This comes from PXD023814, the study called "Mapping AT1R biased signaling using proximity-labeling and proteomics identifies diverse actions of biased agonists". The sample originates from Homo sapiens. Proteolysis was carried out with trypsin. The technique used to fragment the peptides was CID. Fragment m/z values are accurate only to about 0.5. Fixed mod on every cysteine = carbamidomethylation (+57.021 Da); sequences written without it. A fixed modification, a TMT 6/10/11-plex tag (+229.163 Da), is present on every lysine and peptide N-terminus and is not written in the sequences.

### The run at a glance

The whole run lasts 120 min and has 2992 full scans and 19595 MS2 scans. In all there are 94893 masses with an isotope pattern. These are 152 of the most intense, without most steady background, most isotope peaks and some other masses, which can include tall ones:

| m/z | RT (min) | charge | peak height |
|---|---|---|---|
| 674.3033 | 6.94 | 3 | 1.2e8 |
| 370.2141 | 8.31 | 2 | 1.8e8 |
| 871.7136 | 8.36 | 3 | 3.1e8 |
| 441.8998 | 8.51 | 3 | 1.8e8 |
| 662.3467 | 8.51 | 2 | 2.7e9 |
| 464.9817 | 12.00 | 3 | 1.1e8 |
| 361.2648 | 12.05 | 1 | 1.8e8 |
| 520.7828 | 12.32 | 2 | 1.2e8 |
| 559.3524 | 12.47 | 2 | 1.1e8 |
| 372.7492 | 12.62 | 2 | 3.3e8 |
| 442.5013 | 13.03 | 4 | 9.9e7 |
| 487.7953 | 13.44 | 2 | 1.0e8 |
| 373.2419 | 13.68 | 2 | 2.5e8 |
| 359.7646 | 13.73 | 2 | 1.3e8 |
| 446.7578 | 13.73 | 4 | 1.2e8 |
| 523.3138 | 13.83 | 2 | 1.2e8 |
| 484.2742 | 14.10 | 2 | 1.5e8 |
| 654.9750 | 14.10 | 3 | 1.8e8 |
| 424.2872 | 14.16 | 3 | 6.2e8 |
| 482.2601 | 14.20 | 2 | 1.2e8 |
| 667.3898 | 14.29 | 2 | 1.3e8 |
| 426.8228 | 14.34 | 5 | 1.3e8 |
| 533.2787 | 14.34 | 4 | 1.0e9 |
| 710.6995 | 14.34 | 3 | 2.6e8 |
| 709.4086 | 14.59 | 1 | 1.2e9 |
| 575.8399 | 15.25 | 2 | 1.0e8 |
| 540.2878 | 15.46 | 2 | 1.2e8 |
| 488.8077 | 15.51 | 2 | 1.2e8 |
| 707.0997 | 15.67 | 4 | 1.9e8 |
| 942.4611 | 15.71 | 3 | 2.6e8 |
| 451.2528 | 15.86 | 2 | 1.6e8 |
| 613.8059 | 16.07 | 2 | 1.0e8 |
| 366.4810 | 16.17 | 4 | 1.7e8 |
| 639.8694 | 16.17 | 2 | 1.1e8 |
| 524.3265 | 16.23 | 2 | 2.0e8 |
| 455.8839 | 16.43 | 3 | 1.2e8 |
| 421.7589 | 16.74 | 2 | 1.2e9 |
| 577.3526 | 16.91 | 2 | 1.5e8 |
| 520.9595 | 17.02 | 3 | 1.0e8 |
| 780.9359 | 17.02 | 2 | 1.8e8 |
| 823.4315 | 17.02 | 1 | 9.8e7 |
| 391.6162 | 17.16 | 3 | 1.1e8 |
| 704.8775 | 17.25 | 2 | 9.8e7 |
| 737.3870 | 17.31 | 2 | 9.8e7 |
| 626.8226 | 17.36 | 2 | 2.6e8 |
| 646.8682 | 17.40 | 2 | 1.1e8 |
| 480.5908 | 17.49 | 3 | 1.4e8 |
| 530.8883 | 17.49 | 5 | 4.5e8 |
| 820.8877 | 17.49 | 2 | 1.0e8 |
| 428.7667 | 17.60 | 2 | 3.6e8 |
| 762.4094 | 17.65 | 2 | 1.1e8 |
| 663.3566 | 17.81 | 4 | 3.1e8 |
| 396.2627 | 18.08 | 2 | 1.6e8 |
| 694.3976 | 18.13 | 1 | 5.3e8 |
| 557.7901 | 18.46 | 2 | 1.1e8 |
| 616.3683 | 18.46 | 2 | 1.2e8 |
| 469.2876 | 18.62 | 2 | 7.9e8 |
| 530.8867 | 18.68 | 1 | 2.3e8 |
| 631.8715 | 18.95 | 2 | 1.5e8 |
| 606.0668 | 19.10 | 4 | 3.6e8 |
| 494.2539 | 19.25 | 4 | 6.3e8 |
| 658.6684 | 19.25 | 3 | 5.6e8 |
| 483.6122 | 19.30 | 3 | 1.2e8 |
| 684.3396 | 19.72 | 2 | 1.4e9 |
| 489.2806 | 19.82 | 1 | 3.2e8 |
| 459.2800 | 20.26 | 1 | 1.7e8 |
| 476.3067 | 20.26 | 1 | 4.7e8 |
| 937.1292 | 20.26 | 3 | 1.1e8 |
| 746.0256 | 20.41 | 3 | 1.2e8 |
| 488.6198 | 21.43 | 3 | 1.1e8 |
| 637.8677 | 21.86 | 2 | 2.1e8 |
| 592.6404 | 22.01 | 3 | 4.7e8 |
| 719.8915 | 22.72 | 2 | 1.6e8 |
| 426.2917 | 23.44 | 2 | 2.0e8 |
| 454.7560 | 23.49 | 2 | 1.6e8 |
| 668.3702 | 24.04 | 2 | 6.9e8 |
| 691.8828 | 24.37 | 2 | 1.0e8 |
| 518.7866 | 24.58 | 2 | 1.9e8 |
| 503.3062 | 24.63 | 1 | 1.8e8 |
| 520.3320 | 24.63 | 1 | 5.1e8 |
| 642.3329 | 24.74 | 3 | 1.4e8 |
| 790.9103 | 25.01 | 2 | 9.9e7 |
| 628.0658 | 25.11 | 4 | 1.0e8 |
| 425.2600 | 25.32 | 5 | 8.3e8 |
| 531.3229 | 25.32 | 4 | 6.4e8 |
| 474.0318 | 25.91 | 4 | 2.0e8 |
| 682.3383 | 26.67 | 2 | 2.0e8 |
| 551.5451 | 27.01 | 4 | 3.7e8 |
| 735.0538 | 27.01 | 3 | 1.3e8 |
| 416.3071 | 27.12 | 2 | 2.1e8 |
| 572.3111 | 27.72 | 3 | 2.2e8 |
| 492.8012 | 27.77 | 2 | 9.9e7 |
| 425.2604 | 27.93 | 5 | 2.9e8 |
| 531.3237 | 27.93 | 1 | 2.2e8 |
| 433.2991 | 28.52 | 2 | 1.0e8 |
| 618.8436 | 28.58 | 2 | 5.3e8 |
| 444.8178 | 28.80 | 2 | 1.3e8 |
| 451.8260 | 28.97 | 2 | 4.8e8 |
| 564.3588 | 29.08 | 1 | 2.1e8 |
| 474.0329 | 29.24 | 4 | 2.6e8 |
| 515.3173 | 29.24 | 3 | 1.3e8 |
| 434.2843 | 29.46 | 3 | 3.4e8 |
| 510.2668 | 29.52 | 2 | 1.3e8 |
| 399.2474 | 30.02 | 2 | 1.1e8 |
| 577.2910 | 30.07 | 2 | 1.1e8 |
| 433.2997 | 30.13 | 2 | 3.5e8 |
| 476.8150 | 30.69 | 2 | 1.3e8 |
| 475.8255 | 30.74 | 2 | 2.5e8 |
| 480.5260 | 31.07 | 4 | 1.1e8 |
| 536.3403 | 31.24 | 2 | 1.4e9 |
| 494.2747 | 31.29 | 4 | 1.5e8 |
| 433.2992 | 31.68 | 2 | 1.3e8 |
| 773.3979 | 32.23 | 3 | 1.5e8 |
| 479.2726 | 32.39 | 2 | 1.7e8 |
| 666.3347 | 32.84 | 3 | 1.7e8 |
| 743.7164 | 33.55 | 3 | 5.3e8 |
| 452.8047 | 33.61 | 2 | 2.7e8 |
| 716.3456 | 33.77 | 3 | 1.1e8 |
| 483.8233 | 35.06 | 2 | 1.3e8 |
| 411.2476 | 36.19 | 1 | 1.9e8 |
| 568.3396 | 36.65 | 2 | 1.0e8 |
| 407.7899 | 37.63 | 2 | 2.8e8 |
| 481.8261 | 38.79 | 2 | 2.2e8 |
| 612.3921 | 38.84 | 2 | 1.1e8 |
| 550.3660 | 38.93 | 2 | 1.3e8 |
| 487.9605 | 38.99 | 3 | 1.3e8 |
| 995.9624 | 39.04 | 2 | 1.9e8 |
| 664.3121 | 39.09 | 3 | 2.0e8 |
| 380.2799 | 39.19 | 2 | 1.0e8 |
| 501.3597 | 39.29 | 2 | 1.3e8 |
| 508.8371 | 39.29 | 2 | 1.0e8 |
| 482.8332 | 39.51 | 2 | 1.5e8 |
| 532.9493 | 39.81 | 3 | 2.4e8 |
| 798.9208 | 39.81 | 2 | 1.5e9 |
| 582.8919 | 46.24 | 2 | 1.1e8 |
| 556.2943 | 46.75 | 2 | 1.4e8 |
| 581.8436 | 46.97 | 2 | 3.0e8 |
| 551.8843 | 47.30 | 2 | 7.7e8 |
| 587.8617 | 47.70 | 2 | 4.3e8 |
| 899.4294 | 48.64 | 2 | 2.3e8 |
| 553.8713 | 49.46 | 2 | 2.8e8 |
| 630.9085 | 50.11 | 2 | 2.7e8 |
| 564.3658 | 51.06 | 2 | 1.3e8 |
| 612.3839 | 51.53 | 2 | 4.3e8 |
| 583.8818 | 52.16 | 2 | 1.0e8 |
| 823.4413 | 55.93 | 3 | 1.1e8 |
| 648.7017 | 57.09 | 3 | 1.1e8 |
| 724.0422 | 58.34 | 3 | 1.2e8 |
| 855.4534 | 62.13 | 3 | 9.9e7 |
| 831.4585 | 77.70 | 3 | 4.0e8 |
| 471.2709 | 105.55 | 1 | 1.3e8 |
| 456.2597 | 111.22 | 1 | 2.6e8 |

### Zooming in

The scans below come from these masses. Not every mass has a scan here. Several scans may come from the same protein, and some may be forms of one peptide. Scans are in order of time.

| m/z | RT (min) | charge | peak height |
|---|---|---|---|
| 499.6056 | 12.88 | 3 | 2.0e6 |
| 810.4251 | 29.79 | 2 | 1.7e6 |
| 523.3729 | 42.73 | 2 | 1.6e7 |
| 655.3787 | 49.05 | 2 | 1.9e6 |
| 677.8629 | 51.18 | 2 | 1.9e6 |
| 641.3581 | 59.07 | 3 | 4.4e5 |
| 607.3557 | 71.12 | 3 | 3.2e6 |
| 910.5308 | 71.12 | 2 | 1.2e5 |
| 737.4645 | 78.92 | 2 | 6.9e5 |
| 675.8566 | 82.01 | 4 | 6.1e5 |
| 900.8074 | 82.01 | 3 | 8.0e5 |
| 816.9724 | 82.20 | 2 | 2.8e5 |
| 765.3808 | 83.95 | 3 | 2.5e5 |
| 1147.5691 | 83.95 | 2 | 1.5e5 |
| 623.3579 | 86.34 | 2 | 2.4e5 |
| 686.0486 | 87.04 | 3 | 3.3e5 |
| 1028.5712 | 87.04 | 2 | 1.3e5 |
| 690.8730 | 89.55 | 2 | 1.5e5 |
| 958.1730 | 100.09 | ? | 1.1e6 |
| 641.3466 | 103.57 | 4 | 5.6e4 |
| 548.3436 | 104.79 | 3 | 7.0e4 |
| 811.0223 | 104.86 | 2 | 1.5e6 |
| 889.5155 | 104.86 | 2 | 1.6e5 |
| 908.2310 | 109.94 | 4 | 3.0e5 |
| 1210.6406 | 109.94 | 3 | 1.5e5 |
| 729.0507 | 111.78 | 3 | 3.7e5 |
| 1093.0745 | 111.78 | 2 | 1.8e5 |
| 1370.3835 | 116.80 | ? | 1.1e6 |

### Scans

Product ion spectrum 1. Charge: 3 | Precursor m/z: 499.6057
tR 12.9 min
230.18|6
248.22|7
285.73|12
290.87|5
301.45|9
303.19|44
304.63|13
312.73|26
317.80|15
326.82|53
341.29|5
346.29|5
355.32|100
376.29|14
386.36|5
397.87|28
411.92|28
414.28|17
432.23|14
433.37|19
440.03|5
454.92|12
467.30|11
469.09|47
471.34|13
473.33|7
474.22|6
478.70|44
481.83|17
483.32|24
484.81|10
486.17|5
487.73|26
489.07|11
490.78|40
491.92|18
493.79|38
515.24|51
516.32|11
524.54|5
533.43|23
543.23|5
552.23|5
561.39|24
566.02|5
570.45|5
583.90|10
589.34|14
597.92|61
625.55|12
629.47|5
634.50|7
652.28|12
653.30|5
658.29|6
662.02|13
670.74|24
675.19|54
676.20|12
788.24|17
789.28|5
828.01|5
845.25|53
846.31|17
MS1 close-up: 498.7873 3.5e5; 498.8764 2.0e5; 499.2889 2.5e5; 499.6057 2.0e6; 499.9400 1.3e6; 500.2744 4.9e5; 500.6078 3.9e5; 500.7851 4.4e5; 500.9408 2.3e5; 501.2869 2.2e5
Plausible peptides:
- ALTHGLNEEQR: 0.99
Protein: Importin-7 (IPO7, O95373)
Assignments: 303.19: y2, 326.82: b4++, 355.32: b5++, 411.92: b6++, 432.23: y3, 469.09: b7++, 493.79: parent-H2O+++, 515.24: b3, 516.32: b3 13C, 533.43: b8++ or y9-H2O++, 543.23: y4-H2O, 597.92: b9++, 652.28: b4, 653.30: b4 13C, 662.02: b10++, 675.19: y5, 676.20: y5 13C, 788.24: y6, 789.28: y6 13C, 845.25: y7, 846.31: y7 13C

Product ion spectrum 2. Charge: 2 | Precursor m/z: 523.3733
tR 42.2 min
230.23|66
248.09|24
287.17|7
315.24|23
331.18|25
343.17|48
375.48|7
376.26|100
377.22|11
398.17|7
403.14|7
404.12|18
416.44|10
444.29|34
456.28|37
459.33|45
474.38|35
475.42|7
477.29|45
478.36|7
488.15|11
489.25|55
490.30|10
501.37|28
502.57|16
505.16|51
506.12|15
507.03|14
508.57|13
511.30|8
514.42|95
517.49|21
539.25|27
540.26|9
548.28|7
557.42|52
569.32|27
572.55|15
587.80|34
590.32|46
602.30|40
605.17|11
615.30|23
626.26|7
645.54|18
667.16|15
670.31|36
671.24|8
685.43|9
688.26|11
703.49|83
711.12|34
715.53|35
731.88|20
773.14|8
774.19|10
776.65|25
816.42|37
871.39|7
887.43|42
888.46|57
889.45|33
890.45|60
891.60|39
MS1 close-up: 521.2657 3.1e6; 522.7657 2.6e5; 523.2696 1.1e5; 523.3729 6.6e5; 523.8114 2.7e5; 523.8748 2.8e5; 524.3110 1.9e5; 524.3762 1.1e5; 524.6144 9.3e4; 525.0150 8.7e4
Plausible peptides: unassigned

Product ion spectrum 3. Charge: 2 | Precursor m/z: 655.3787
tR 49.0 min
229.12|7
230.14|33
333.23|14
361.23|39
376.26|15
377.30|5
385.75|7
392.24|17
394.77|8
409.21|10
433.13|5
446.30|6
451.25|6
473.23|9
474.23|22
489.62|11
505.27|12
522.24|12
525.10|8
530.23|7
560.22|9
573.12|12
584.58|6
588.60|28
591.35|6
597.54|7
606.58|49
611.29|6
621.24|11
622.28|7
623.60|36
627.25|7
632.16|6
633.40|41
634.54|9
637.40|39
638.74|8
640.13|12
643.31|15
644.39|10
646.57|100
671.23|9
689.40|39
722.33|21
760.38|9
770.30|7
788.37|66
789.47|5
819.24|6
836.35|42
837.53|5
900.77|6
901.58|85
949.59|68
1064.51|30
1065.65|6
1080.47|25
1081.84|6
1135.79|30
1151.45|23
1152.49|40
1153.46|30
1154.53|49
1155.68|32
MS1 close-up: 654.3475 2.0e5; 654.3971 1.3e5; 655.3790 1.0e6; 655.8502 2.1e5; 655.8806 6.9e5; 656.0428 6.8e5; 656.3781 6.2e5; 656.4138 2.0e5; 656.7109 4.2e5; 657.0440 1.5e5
Plausible peptides:
- MLNTVLYAR: 0.99
Protein: Protein arginine N-methyltransferase 1 (PRMT1, Q99873)
Assignments: 229.12: y2-NH3, 333.23: a1, 361.23: b1, 392.24: y3-NH3, 409.21: y3, 446.30: a2, 474.23: b2, 505.27: y4-NH3, 522.24: y4, 560.22: a3, 621.24: y5, 646.57: parent-H2O++, 689.40: b4, 722.33: y6, 788.37: b5, 789.47: b5 13C, 836.35: y7, 837.53: y7 13C, 901.58: b6, 949.59: y8, 1064.51: b7, 1065.65: b7 13C, 1135.79: b8

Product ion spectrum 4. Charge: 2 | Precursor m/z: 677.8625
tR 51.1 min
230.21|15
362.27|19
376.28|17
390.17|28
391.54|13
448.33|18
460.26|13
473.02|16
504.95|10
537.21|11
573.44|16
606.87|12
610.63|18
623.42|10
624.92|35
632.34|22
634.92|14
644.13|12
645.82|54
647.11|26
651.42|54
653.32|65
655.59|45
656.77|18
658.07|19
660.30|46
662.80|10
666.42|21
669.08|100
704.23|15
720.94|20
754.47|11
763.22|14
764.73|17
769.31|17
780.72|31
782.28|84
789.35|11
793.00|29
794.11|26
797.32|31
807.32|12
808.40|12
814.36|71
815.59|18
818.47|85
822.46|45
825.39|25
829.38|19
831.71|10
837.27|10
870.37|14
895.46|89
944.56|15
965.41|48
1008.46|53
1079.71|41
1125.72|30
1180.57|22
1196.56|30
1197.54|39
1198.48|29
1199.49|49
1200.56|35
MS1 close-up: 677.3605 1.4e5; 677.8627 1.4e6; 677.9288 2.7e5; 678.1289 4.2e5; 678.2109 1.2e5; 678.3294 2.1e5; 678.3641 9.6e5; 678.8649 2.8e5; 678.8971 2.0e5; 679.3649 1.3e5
Plausible peptides:
- CFNMILATR: 0.99
Protein: Annexin A7 (ANXA7, P20073)
Assignments: 362.27: a1, 390.17: b1, 460.26: y4, 537.21: b2, 573.44: y5, 623.42: a3, 651.42: b3, 669.08: parent-H2O++, 704.23: y6, 782.28: b4, 818.47: y7, 895.46: b5, 965.41: y8, 1008.46: b6, 1079.71: b7, 1180.57: b8

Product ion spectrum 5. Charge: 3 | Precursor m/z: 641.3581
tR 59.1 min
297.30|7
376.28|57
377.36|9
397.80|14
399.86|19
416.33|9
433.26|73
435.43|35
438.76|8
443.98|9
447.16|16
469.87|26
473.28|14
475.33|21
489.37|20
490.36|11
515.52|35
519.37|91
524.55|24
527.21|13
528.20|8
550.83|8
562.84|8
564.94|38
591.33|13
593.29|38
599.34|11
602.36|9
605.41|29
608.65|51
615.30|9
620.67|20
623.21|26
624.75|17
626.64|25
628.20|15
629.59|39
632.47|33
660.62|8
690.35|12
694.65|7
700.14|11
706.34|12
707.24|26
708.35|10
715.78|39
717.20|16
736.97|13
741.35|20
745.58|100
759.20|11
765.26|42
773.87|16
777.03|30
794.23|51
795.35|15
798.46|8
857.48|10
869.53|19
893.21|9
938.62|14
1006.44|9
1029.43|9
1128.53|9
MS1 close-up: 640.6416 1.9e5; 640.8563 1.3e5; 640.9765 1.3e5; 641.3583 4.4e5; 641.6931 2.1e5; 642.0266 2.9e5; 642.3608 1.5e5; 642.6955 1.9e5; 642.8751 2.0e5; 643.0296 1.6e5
Plausible peptides:
- ALTLLGACVSNCGK: 0.99
Protein: Signal transducing adapter molecule 1 (STAM, Q92783)
Assignments: 297.30: y3++, 376.28: y1, 377.36: y1 13C, 397.80: y5++, 416.33: y2-NH3, 433.26: y2, 435.43: b7++, 447.16: y6++, 515.52: b8++, 527.21: y7++, 562.84: y8++, 564.94: b9++, 591.33: y9++, 593.29: y3, 599.34: b10-H2O++, 608.65: b10++, 628.20: b4, 690.35: y4-NH3, 707.24: y4, 708.35: y4 13C, 741.35: b5, 745.58: b12++, 773.87: b13++, 794.23: y5, 795.35: y5 13C, 798.46: b6, 869.53: b7, 1029.43: b8, 1128.53: b9

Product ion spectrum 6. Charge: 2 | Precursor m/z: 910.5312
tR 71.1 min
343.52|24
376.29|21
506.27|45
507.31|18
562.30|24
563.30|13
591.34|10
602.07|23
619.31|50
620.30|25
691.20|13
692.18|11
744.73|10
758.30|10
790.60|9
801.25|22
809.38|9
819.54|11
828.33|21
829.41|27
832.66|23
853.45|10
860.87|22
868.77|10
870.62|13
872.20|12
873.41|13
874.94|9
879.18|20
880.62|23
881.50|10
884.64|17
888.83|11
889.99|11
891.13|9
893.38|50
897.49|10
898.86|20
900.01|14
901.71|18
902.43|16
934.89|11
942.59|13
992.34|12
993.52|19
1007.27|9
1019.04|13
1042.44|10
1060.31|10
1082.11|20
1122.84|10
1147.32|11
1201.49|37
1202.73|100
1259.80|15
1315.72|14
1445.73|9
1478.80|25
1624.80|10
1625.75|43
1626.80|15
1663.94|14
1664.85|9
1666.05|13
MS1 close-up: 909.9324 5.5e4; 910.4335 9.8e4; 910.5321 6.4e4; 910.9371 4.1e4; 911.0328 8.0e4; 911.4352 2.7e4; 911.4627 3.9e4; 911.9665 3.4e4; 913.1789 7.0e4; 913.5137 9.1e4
Plausible peptides:
- IYLPYLHEWK: 0.99
Protein: Tumor susceptibility gene 101 protein (TSG101, Q99816)
Assignments: 376.29: y1, 506.27: b2, 507.31: b2 13C, 562.30: y2, 591.34: a3, 619.31: b3, 620.30: b3 13C, 691.20: y3, 828.33: y4, 901.71: parent-H2O++, 1201.49: y7

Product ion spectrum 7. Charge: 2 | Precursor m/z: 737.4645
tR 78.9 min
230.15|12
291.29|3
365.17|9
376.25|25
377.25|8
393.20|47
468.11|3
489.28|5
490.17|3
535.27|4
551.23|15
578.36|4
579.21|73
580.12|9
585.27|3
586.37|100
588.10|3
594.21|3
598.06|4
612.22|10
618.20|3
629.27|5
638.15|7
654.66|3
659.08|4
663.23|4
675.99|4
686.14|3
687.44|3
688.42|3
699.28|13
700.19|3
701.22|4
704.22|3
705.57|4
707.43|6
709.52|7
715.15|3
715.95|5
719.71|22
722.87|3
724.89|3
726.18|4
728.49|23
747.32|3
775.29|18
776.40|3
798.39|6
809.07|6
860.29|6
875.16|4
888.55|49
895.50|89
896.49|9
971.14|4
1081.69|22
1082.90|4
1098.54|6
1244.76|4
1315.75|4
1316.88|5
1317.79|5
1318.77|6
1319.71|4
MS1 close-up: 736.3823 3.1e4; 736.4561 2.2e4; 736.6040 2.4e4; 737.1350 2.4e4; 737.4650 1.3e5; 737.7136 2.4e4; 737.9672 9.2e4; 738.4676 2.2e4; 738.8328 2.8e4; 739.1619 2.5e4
Plausible peptides:
- YWPVIPLK: 0.99
Protein: Gem-associated protein 8 (GEMIN8, Q9NWZ8)
Assignments: 365.17: a1, 376.25: y1, 377.25: y1 13C, 393.20: b1, 489.28: y2, 551.23: a2, 579.21: b2, 580.12: b2 13C, 586.37: y3, 699.28: y4, 700.19: y4 13C, 728.49: parent-H2O++, 747.32: a4, 775.29: b4, 776.40: b4 13C, 798.39: y5, 888.55: b5, 895.50: y6, 896.49: y6 13C, 1081.69: y7, 1098.54: b7

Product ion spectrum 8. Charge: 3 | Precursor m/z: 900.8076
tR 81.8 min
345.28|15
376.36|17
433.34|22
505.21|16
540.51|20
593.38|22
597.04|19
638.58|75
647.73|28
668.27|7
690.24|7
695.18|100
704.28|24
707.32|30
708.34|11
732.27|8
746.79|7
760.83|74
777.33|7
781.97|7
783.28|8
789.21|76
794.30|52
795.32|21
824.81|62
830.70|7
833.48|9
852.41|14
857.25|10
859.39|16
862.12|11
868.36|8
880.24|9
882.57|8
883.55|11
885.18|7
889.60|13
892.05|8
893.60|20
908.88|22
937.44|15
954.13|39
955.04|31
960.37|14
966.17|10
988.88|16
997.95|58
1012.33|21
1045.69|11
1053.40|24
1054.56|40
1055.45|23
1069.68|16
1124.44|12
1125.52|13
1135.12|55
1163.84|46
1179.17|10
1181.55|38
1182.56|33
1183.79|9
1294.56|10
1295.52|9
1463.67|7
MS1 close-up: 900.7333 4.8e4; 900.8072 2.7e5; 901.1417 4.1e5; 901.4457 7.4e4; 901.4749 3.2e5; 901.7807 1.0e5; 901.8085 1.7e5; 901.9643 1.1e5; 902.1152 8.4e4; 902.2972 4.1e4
Compared with scan 5, the neutral mass is about 778.35 Da heavier. The peaks in common include scan 5's y1, y2, y3, y4 and y5. Shifted by that mass, divided by the ion's charge: that scan's b7++ to 824.81 (b14++ here), b9++ to 954.13 (b16++ here), b10++ to 997.95 (b17++ here).
Plausible peptides:
- DPHVAMQALTLLGACVSNCGK: 0.99
Protein: Signal transducing adapter molecule 1 (STAM, Q92783)
Assignments: 345.28: b1, 376.36: y1, 433.34: y2, 505.21: b7++, 540.51: b8++, 593.38: y3, 597.04: b9++, 647.73: y10++ or b10++, 690.24: y4-NH3, 704.28: y11++ or b11++, 707.32: y4, 708.34: y4 13C, 760.83: b12++, 777.33: y5-NH3, 789.21: b13++, 794.30: y5, 795.32: y5 13C, 824.81: b14++, 852.41: a6, 880.24: b6, 893.60: y6, 954.13: b16++, 997.95: b17++, 1012.33: y17++, 1045.69: b18-H2O++, 1053.40: y7, 1054.56: b18++, 1124.44: y8, 1125.52: b19-H2O++, 1181.55: y9, 1182.56: y9 13C, 1294.56: y10, 1295.52: y10 13C

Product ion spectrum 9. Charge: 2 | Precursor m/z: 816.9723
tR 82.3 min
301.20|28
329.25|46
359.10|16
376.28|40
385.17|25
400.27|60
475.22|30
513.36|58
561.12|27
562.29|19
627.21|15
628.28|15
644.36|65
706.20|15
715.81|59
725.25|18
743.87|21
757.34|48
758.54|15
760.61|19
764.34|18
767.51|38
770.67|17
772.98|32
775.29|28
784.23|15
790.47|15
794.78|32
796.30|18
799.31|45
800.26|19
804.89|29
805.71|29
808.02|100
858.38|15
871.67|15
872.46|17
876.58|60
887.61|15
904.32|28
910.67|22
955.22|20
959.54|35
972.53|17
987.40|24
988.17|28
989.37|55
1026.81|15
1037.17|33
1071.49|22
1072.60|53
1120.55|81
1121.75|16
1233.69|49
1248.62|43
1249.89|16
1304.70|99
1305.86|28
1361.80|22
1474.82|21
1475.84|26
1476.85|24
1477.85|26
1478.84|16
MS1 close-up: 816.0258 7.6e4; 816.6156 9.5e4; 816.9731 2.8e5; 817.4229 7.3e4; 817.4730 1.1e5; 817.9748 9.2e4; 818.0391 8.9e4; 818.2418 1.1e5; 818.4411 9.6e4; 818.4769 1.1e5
Plausible peptides:
- VAIMITNFELPR: 0.99
Protein: Anoctamin-6 (ANO6, Q4KMQ2)
Assignments: 301.20: a1, 329.25: b1, 385.17: y3, 400.27: b2, 513.36: b3, 644.36: b4, 757.34: b5, 775.29: y6, 808.02: parent-H2O++, 876.58: y7, 972.53: b7, 989.37: y8, 1120.55: y9, 1233.69: y10, 1248.62: b9, 1304.70: y11, 1305.86: y11 13C, 1361.80: b10

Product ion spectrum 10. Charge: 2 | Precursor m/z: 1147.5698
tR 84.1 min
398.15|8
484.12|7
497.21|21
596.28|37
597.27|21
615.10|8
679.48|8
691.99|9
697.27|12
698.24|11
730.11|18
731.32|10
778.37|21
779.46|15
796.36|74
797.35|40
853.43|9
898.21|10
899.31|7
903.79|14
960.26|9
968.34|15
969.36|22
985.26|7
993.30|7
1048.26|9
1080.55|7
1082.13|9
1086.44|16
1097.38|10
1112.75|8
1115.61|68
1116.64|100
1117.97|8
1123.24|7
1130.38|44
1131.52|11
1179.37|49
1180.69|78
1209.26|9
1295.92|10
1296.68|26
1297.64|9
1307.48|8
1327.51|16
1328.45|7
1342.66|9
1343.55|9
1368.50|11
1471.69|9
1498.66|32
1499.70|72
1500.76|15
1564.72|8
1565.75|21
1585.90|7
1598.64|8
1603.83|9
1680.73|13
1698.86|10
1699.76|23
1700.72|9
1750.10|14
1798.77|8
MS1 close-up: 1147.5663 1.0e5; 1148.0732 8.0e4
Plausible peptides:
- PAVVTVGDFPEEDYGLDEI: 0.99
Protein: Tubulin-folding cofactor B (TBCB, Q99426)
Assignments: 398.15: b2, 497.21: b3, 596.28: b4, 679.48: b5-H2O, 697.27: b5, 778.37: b6-H2O, 796.36: b6, 797.35: b6 13C, 853.43: b7, 968.34: b8, 1115.61: b9, 1179.37: y10, 1498.66: y13

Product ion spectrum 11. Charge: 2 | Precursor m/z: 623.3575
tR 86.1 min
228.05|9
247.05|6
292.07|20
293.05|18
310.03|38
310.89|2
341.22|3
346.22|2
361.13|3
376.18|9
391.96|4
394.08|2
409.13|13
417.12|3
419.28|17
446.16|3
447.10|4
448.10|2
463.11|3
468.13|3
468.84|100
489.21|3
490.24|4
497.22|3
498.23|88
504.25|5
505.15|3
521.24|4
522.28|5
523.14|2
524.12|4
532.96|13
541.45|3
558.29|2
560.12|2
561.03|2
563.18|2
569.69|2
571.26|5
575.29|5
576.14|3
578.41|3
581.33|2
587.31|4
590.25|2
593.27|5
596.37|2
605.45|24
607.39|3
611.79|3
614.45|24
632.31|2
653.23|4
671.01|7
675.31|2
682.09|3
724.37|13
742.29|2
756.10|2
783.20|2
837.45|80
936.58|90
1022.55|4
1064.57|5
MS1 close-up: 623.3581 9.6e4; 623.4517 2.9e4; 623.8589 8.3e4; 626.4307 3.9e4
Plausible peptides:
- IFYALVQY: 0.99
Protein: Importin-7 (IPO7, O95373) (or a close relative)
Assignments: 292.07: y2-H2O, 310.03: y2, 409.13: y3, 490.24: b2, 504.25: y4-H2O, 522.28: y4, 523.14: y4 13C, 575.29: y5-H2O, 593.27: y5, 614.45: parent-H2O++, 724.37: b4, 837.45: b5, 936.58: b6, 1064.57: b7

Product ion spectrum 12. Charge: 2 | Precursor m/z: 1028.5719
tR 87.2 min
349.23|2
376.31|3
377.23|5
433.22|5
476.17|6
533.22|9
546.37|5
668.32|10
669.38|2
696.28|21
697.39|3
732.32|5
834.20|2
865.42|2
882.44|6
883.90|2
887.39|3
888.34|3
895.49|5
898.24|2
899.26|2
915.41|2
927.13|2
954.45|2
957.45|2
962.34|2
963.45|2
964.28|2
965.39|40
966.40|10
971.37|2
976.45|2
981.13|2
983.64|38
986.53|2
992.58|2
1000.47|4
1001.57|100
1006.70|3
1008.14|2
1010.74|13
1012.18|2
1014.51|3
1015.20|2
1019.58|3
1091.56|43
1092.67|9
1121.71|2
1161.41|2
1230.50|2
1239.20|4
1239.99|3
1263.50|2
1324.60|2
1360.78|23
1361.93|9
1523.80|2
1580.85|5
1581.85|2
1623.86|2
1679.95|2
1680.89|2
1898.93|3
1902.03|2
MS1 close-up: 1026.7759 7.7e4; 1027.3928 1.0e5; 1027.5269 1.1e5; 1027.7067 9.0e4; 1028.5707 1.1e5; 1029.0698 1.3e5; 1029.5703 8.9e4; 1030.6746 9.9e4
Plausible peptides:
- FVGYPGDPVYWLGK: 0.99
Protein: Anoctamin-6 (ANO6, Q4KMQ2)
Assignments: 349.23: a1, 376.31: y1, 377.23: b1, 433.22: y2, 476.17: b2, 533.22: b3, 546.37: y3, 668.32: a4, 696.28: b4, 697.39: b4 13C, 732.32: y4, 895.49: y5, 965.39: b7, 966.40: b7 13C, 1019.58: parent-H2O++, 1091.56: y7, 1092.67: y7 13C, 1161.41: b9, 1324.60: b10, 1360.78: y10, 1361.93: y10 13C, 1523.80: y11, 1580.85: y12, 1581.85: y12 13C, 1623.86: b12, 1679.95: y13

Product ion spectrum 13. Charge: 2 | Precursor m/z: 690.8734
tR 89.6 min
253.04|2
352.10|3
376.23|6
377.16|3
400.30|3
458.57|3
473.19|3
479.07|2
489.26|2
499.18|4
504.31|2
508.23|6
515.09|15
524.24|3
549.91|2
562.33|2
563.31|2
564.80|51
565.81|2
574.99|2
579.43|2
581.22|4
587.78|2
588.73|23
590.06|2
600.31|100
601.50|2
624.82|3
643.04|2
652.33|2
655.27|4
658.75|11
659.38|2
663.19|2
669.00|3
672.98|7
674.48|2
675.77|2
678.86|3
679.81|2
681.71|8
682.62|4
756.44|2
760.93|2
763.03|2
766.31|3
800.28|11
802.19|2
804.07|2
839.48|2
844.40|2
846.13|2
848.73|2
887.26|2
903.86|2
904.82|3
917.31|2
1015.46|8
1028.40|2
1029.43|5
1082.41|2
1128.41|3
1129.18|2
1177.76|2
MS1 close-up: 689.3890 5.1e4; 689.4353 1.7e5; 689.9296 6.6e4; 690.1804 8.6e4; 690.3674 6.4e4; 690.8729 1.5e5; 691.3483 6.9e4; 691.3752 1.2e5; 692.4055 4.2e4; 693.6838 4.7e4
Plausible peptides:
- FFYISQLAY: 0.85
- anything else: 0.15
Protein: Translocating chain-associated membrane protein 1 (TRAM1, Q15629) (or a close relative)
Assignments: 253.04: y2, 377.16: b1, 524.24: b2, 581.22: y5, 800.28: b4, 1015.46: b6

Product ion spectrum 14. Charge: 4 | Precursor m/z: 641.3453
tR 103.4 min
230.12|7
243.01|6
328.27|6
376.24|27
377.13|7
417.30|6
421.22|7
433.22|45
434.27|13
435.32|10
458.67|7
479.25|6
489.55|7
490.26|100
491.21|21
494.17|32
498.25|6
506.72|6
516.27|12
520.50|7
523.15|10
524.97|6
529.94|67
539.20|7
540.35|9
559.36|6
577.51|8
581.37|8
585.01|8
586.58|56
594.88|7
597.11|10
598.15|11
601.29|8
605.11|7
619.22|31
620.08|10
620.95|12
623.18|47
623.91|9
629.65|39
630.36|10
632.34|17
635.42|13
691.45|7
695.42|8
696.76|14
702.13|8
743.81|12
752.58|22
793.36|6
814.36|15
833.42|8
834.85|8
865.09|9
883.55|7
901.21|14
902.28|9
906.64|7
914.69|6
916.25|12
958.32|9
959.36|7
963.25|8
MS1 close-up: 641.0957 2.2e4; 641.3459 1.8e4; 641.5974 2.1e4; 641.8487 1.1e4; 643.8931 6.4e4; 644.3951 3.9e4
Plausible peptides:
- EVDEVDAALSDLEITLEGGK via the M+1 peak: 0.99
Protein: Fermitin family homolog 2 (FERMT2, Q96AC1)
Assignments: 376.24: y1, 377.13: y1 13C, 417.30: y6++, 433.22: y2, 434.27: y2 13C, 490.26: y3, 491.21: y3 13C, 494.17: b7++, 529.94: b8++, 594.88: y9++, 601.29: y4-H2O, 619.22: y4, 620.08: y4 13C, 620.95: b10-H2O++, 629.65: b10++, 752.58: y12++, 814.36: y14-H2O++, 833.42: y6, 865.09: b14++, 916.25: b6

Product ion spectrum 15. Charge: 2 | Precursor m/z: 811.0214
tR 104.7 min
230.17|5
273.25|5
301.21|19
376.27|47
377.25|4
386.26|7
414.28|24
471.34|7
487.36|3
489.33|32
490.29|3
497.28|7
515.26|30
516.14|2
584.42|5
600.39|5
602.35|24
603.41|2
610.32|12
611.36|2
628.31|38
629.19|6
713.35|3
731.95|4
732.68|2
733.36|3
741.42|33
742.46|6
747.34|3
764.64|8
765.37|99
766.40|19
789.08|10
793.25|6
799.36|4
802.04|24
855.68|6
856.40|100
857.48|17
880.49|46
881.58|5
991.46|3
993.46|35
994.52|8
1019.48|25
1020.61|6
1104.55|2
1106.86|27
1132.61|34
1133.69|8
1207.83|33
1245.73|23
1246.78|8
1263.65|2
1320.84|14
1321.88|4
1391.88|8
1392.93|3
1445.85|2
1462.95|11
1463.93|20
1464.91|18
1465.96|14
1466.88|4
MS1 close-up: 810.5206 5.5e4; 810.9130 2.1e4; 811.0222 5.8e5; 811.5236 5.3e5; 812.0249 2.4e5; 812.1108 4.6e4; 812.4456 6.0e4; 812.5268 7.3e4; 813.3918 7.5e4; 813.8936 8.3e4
Plausible peptides:
- ALTLLDYLIK: 0.65
- ALTLLDYLLK: 0.35
Protein: Epsin-2 (EPN2, O95208) (or a close relative)
Assignments under the best match: 273.25: a1, 301.21: b1, 376.27: y1, 377.25: y1 13C, 386.26: a2, 414.28: b2, 471.34: y2-H2O, 487.36: a3, 489.33: y2, 490.29: y2 13C, 515.26: b3, 516.14: b3 13C, 584.42: y3-H2O, 600.39: a4, 602.35: y3, 603.41: y3 13C, 610.32: b4-H2O, 611.36: b4-H2O 13C, 628.31: b4, 629.19: b4 13C, 741.42: b5, 742.46: b5 13C, 747.34: y4-H2O, 765.37: y4, 766.40: y4 13C, 802.04: parent-H2O++, 856.40: b6, 857.48: b6 13C, 880.49: y5, 881.58: y5 13C, 991.46: a7, 993.46: y6, 994.52: y6 13C, 1019.48: b7, 1020.61: b7 13C, 1104.55: a8, 1106.86: y7, 1132.61: b8, 1133.69: b8 13C, 1207.83: y8, 1245.73: b9, 1246.78: b9 13C, 1320.84: y9, 1321.88: y9 13C

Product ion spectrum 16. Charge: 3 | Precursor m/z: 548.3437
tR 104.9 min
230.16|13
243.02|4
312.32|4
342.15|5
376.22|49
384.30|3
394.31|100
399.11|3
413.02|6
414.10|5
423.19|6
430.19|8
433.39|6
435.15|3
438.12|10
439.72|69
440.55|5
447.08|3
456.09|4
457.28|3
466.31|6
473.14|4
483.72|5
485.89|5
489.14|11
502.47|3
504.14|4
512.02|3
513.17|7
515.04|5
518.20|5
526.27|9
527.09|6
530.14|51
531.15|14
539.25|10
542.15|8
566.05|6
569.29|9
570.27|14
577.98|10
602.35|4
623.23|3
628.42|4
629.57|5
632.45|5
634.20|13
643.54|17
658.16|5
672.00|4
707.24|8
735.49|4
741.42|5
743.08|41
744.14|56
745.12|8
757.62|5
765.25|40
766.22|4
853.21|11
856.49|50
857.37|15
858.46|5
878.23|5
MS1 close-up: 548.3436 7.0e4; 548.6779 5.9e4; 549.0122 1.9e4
Plausible peptides:
- ALTLLDYLIK and a sodium ion in place of a proton (+21.982 Da), position not fixed by the fragments: 0.35
- anything else: 0.65
Protein: Epsin-2 (EPN2, O95208) (or a close relative), if the peptide is right
Assignments: 376.22: y1, 439.72: b6++, 489.14: y2, 515.04: b3, 542.15: parent-H2O+++, 577.98: b8++, 602.35: y3, 634.20: b9++, 741.42: b5, 765.25: y4, 766.22: y4 13C, 878.23: b6

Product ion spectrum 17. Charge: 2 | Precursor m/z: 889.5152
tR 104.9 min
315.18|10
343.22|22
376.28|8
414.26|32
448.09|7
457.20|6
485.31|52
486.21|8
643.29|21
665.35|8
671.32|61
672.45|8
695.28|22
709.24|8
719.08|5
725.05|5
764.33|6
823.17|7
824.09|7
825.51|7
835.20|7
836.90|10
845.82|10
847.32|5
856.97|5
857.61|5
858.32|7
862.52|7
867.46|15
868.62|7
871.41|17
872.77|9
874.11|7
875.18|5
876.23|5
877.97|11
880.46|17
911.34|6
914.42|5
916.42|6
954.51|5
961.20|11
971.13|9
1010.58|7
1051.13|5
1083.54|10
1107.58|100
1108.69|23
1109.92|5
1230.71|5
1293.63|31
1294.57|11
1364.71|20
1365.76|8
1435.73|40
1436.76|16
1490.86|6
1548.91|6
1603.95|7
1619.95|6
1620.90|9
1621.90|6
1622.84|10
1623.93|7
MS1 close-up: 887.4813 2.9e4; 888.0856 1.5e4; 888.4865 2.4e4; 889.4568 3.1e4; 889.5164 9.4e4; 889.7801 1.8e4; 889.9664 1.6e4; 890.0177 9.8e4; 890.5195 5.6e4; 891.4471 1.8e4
Plausible peptides:
- IAAWPVSEFFLIR: 0.99
Protein: Dolichyldiphosphatase 1 (DOLPP1, Q86YN1)
Assignments: 315.18: a1, 343.22: b1, 414.26: b2, 457.20: a3, 485.31: b3, 486.21: b3 13C, 643.29: a4, 671.32: b4, 672.45: b4 13C, 695.28: y5, 867.46: b6, 868.62: b6 13C, 880.46: parent-H2O++, 911.34: y7, 954.51: b7, 1010.58: y8, 1083.54: b8, 1107.58: y9, 1108.69: y9 13C, 1230.71: b9, 1293.63: y10, 1294.57: y10 13C, 1364.71: y11, 1365.76: y11 13C, 1435.73: y12, 1436.76: y12 13C, 1490.86: b11, 1603.95: b12

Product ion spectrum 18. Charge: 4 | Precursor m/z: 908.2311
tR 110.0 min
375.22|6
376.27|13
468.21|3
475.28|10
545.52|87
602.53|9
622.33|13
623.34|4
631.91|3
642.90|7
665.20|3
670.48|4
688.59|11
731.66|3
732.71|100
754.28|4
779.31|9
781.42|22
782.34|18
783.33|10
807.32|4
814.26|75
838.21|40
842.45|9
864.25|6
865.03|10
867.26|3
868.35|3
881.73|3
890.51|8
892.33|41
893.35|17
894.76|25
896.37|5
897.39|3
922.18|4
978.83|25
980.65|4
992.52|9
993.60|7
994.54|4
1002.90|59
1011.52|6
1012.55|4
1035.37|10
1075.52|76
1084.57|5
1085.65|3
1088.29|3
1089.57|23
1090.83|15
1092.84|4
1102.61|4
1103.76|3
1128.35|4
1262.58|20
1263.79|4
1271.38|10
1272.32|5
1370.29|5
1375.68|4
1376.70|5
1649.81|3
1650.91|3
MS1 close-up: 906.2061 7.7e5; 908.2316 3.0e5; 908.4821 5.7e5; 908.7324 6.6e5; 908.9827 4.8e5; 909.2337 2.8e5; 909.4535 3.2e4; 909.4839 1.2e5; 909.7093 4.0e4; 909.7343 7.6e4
Plausible peptides:
- GNTYNIPICLWLLDTYPYNPPICFVK: 0.99
Protein: Tumor susceptibility gene 101 protein (TSG101, Q99816)
Assignments: 376.27: y1, 475.28: y2, 545.52: y7++, 602.53: y8++, 622.33: y3, 623.34: y3 13C, 665.20: b4, 688.59: b10++, 732.71: y10++, 779.31: b5, 781.42: b11++, 782.34: y4, 783.33: y4 13C, 814.26: y11++, 838.21: b12++, 892.33: b6, 893.35: b6 13C, 894.76: b13++, 922.18: y13++, 978.83: y14++, 992.52: y6, 1002.90: b15++, 1035.37: y15++, 1075.52: b16-H2O++, 1084.57: b8-H2O, 1085.65: b8-H2O 13C, 1089.57: y7, 1102.61: b8, 1103.76: b8 13C, 1262.58: b9, 1271.38: b19++, 1375.68: b10

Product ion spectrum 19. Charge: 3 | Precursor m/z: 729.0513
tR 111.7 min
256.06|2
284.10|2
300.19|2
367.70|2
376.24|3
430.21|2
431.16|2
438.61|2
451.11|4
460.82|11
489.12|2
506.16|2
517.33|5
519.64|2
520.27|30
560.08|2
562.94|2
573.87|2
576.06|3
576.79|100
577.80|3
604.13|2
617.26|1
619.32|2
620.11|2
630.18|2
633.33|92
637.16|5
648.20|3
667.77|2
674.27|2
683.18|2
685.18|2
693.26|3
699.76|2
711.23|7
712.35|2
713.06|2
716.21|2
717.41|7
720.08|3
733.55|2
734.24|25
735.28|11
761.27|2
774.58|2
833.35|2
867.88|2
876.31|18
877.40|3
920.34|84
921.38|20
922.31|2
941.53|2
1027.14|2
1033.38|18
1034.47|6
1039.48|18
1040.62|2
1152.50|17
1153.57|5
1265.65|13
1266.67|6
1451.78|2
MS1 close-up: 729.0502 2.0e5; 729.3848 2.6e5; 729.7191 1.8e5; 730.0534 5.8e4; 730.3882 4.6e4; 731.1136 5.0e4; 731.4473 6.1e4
Plausible peptides:
- SISMIDYLIWPWFER: 0.99
Protein: Glutathione S-transferase omega-1 (GSTO1, P78417)
Assignments: 367.70: y5++, 430.21: b2, 451.11: y3, 460.82: y6++, 520.27: b7++, 576.79: b8++, 633.33: b9++, 637.16: y4, 648.20: b4, 716.21: y5-H2O, 734.24: y5, 735.28: y5 13C, 761.27: b5, 876.31: b6, 877.40: b6 13C, 920.34: y6, 921.38: y6 13C, 941.53: b13++, 1033.38: y7, 1034.47: y7 13C, 1039.48: b7, 1040.62: b7 13C, 1152.50: b8, 1153.57: b8 13C, 1265.65: b9, 1266.67: b9 13C, 1451.78: b10

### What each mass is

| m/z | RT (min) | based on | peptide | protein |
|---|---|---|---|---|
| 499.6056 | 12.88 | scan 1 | ALTHGLNEEQR | IPO7 |
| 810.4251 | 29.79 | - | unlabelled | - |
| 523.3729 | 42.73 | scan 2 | unlabelled | - |
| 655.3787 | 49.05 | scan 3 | MLNTVLYAR | PRMT1 |
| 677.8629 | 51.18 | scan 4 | CFNMILATR | ANXA7 |
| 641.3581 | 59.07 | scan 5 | ALTLLGACVSNCGK | STAM |
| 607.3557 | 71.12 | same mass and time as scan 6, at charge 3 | IYLPYLHEWK | TSG101 |
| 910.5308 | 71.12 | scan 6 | IYLPYLHEWK | TSG101 |
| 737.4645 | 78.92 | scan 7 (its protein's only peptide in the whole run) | YWPVIPLK | GEMIN8 (rests on one peptide) |
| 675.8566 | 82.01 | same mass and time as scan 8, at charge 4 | DPHVAMQALTLLGACVSNCGK | STAM |
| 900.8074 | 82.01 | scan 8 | DPHVAMQALTLLGACVSNCGK | STAM |
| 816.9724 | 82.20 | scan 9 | VAIMITNFELPR | ANO6 |
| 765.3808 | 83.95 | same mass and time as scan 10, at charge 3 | PAVVTVGDFPEEDYGLDEI | TBCB |
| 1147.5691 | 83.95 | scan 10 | PAVVTVGDFPEEDYGLDEI | TBCB |
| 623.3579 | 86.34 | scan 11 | IFYALVQY | IPO7 (or a close relative) |
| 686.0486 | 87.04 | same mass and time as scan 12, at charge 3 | FVGYPGDPVYWLGK | ANO6 |
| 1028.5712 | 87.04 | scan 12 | FVGYPGDPVYWLGK | ANO6 |
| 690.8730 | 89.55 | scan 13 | FFYISQLAY | TRAM1 (or a close relative) |
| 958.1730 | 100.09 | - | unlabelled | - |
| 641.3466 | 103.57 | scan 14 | EVDEVDAALSDLEITLEGGK via the M+1 peak | FERMT2 |
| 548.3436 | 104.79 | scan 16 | ALTLLDYLIK, carrying a sodium ion in place of a proton (+21.982 Da) at an undetermined site (only a guess) | EPN2 (or a close relative), if the peptide is right |
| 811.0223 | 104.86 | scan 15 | ALTLLDYLIK (I or L uncertain) | EPN2 (or a close relative) |
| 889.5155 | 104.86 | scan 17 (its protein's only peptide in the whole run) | IAAWPVSEFFLIR | DOLPP1 (rests on one peptide) |
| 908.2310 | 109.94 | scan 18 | GNTYNIPICLWLLDTYPYNPPICFVK | TSG101 |
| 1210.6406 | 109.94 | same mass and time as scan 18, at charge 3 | GNTYNIPICLWLLDTYPYNPPICFVK | TSG101 |
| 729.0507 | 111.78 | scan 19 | SISMIDYLIWPWFER | GSTO1 |
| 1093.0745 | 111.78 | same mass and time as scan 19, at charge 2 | SISMIDYLIWPWFER | GSTO1 |
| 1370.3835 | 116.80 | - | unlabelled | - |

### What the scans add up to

- Scans 1 and 11: 2 peptides of Importin-7 (IPO7, O95373). These scans cover residues 206-213 and 979-989 of its 1038 residues. 1 of the peptides could also come from a close relative.
- Scans 5 and 8: 2 peptides of Signal transducing adapter molecule 1 (STAM, Q92783). These scans cover residues 58-78 of its 540 residues.
- Scans 6 and 18: 2 peptides of Tumor susceptibility gene 101 protein (TSG101, Q99816). These scans cover residues 65-90 and 109-118 of its 390 residues.
- Scans 9 and 12: 2 peptides of Anoctamin-6 (ANO6, Q4KMQ2). These scans cover residues 530-541 and 576-589 of its 910 residues.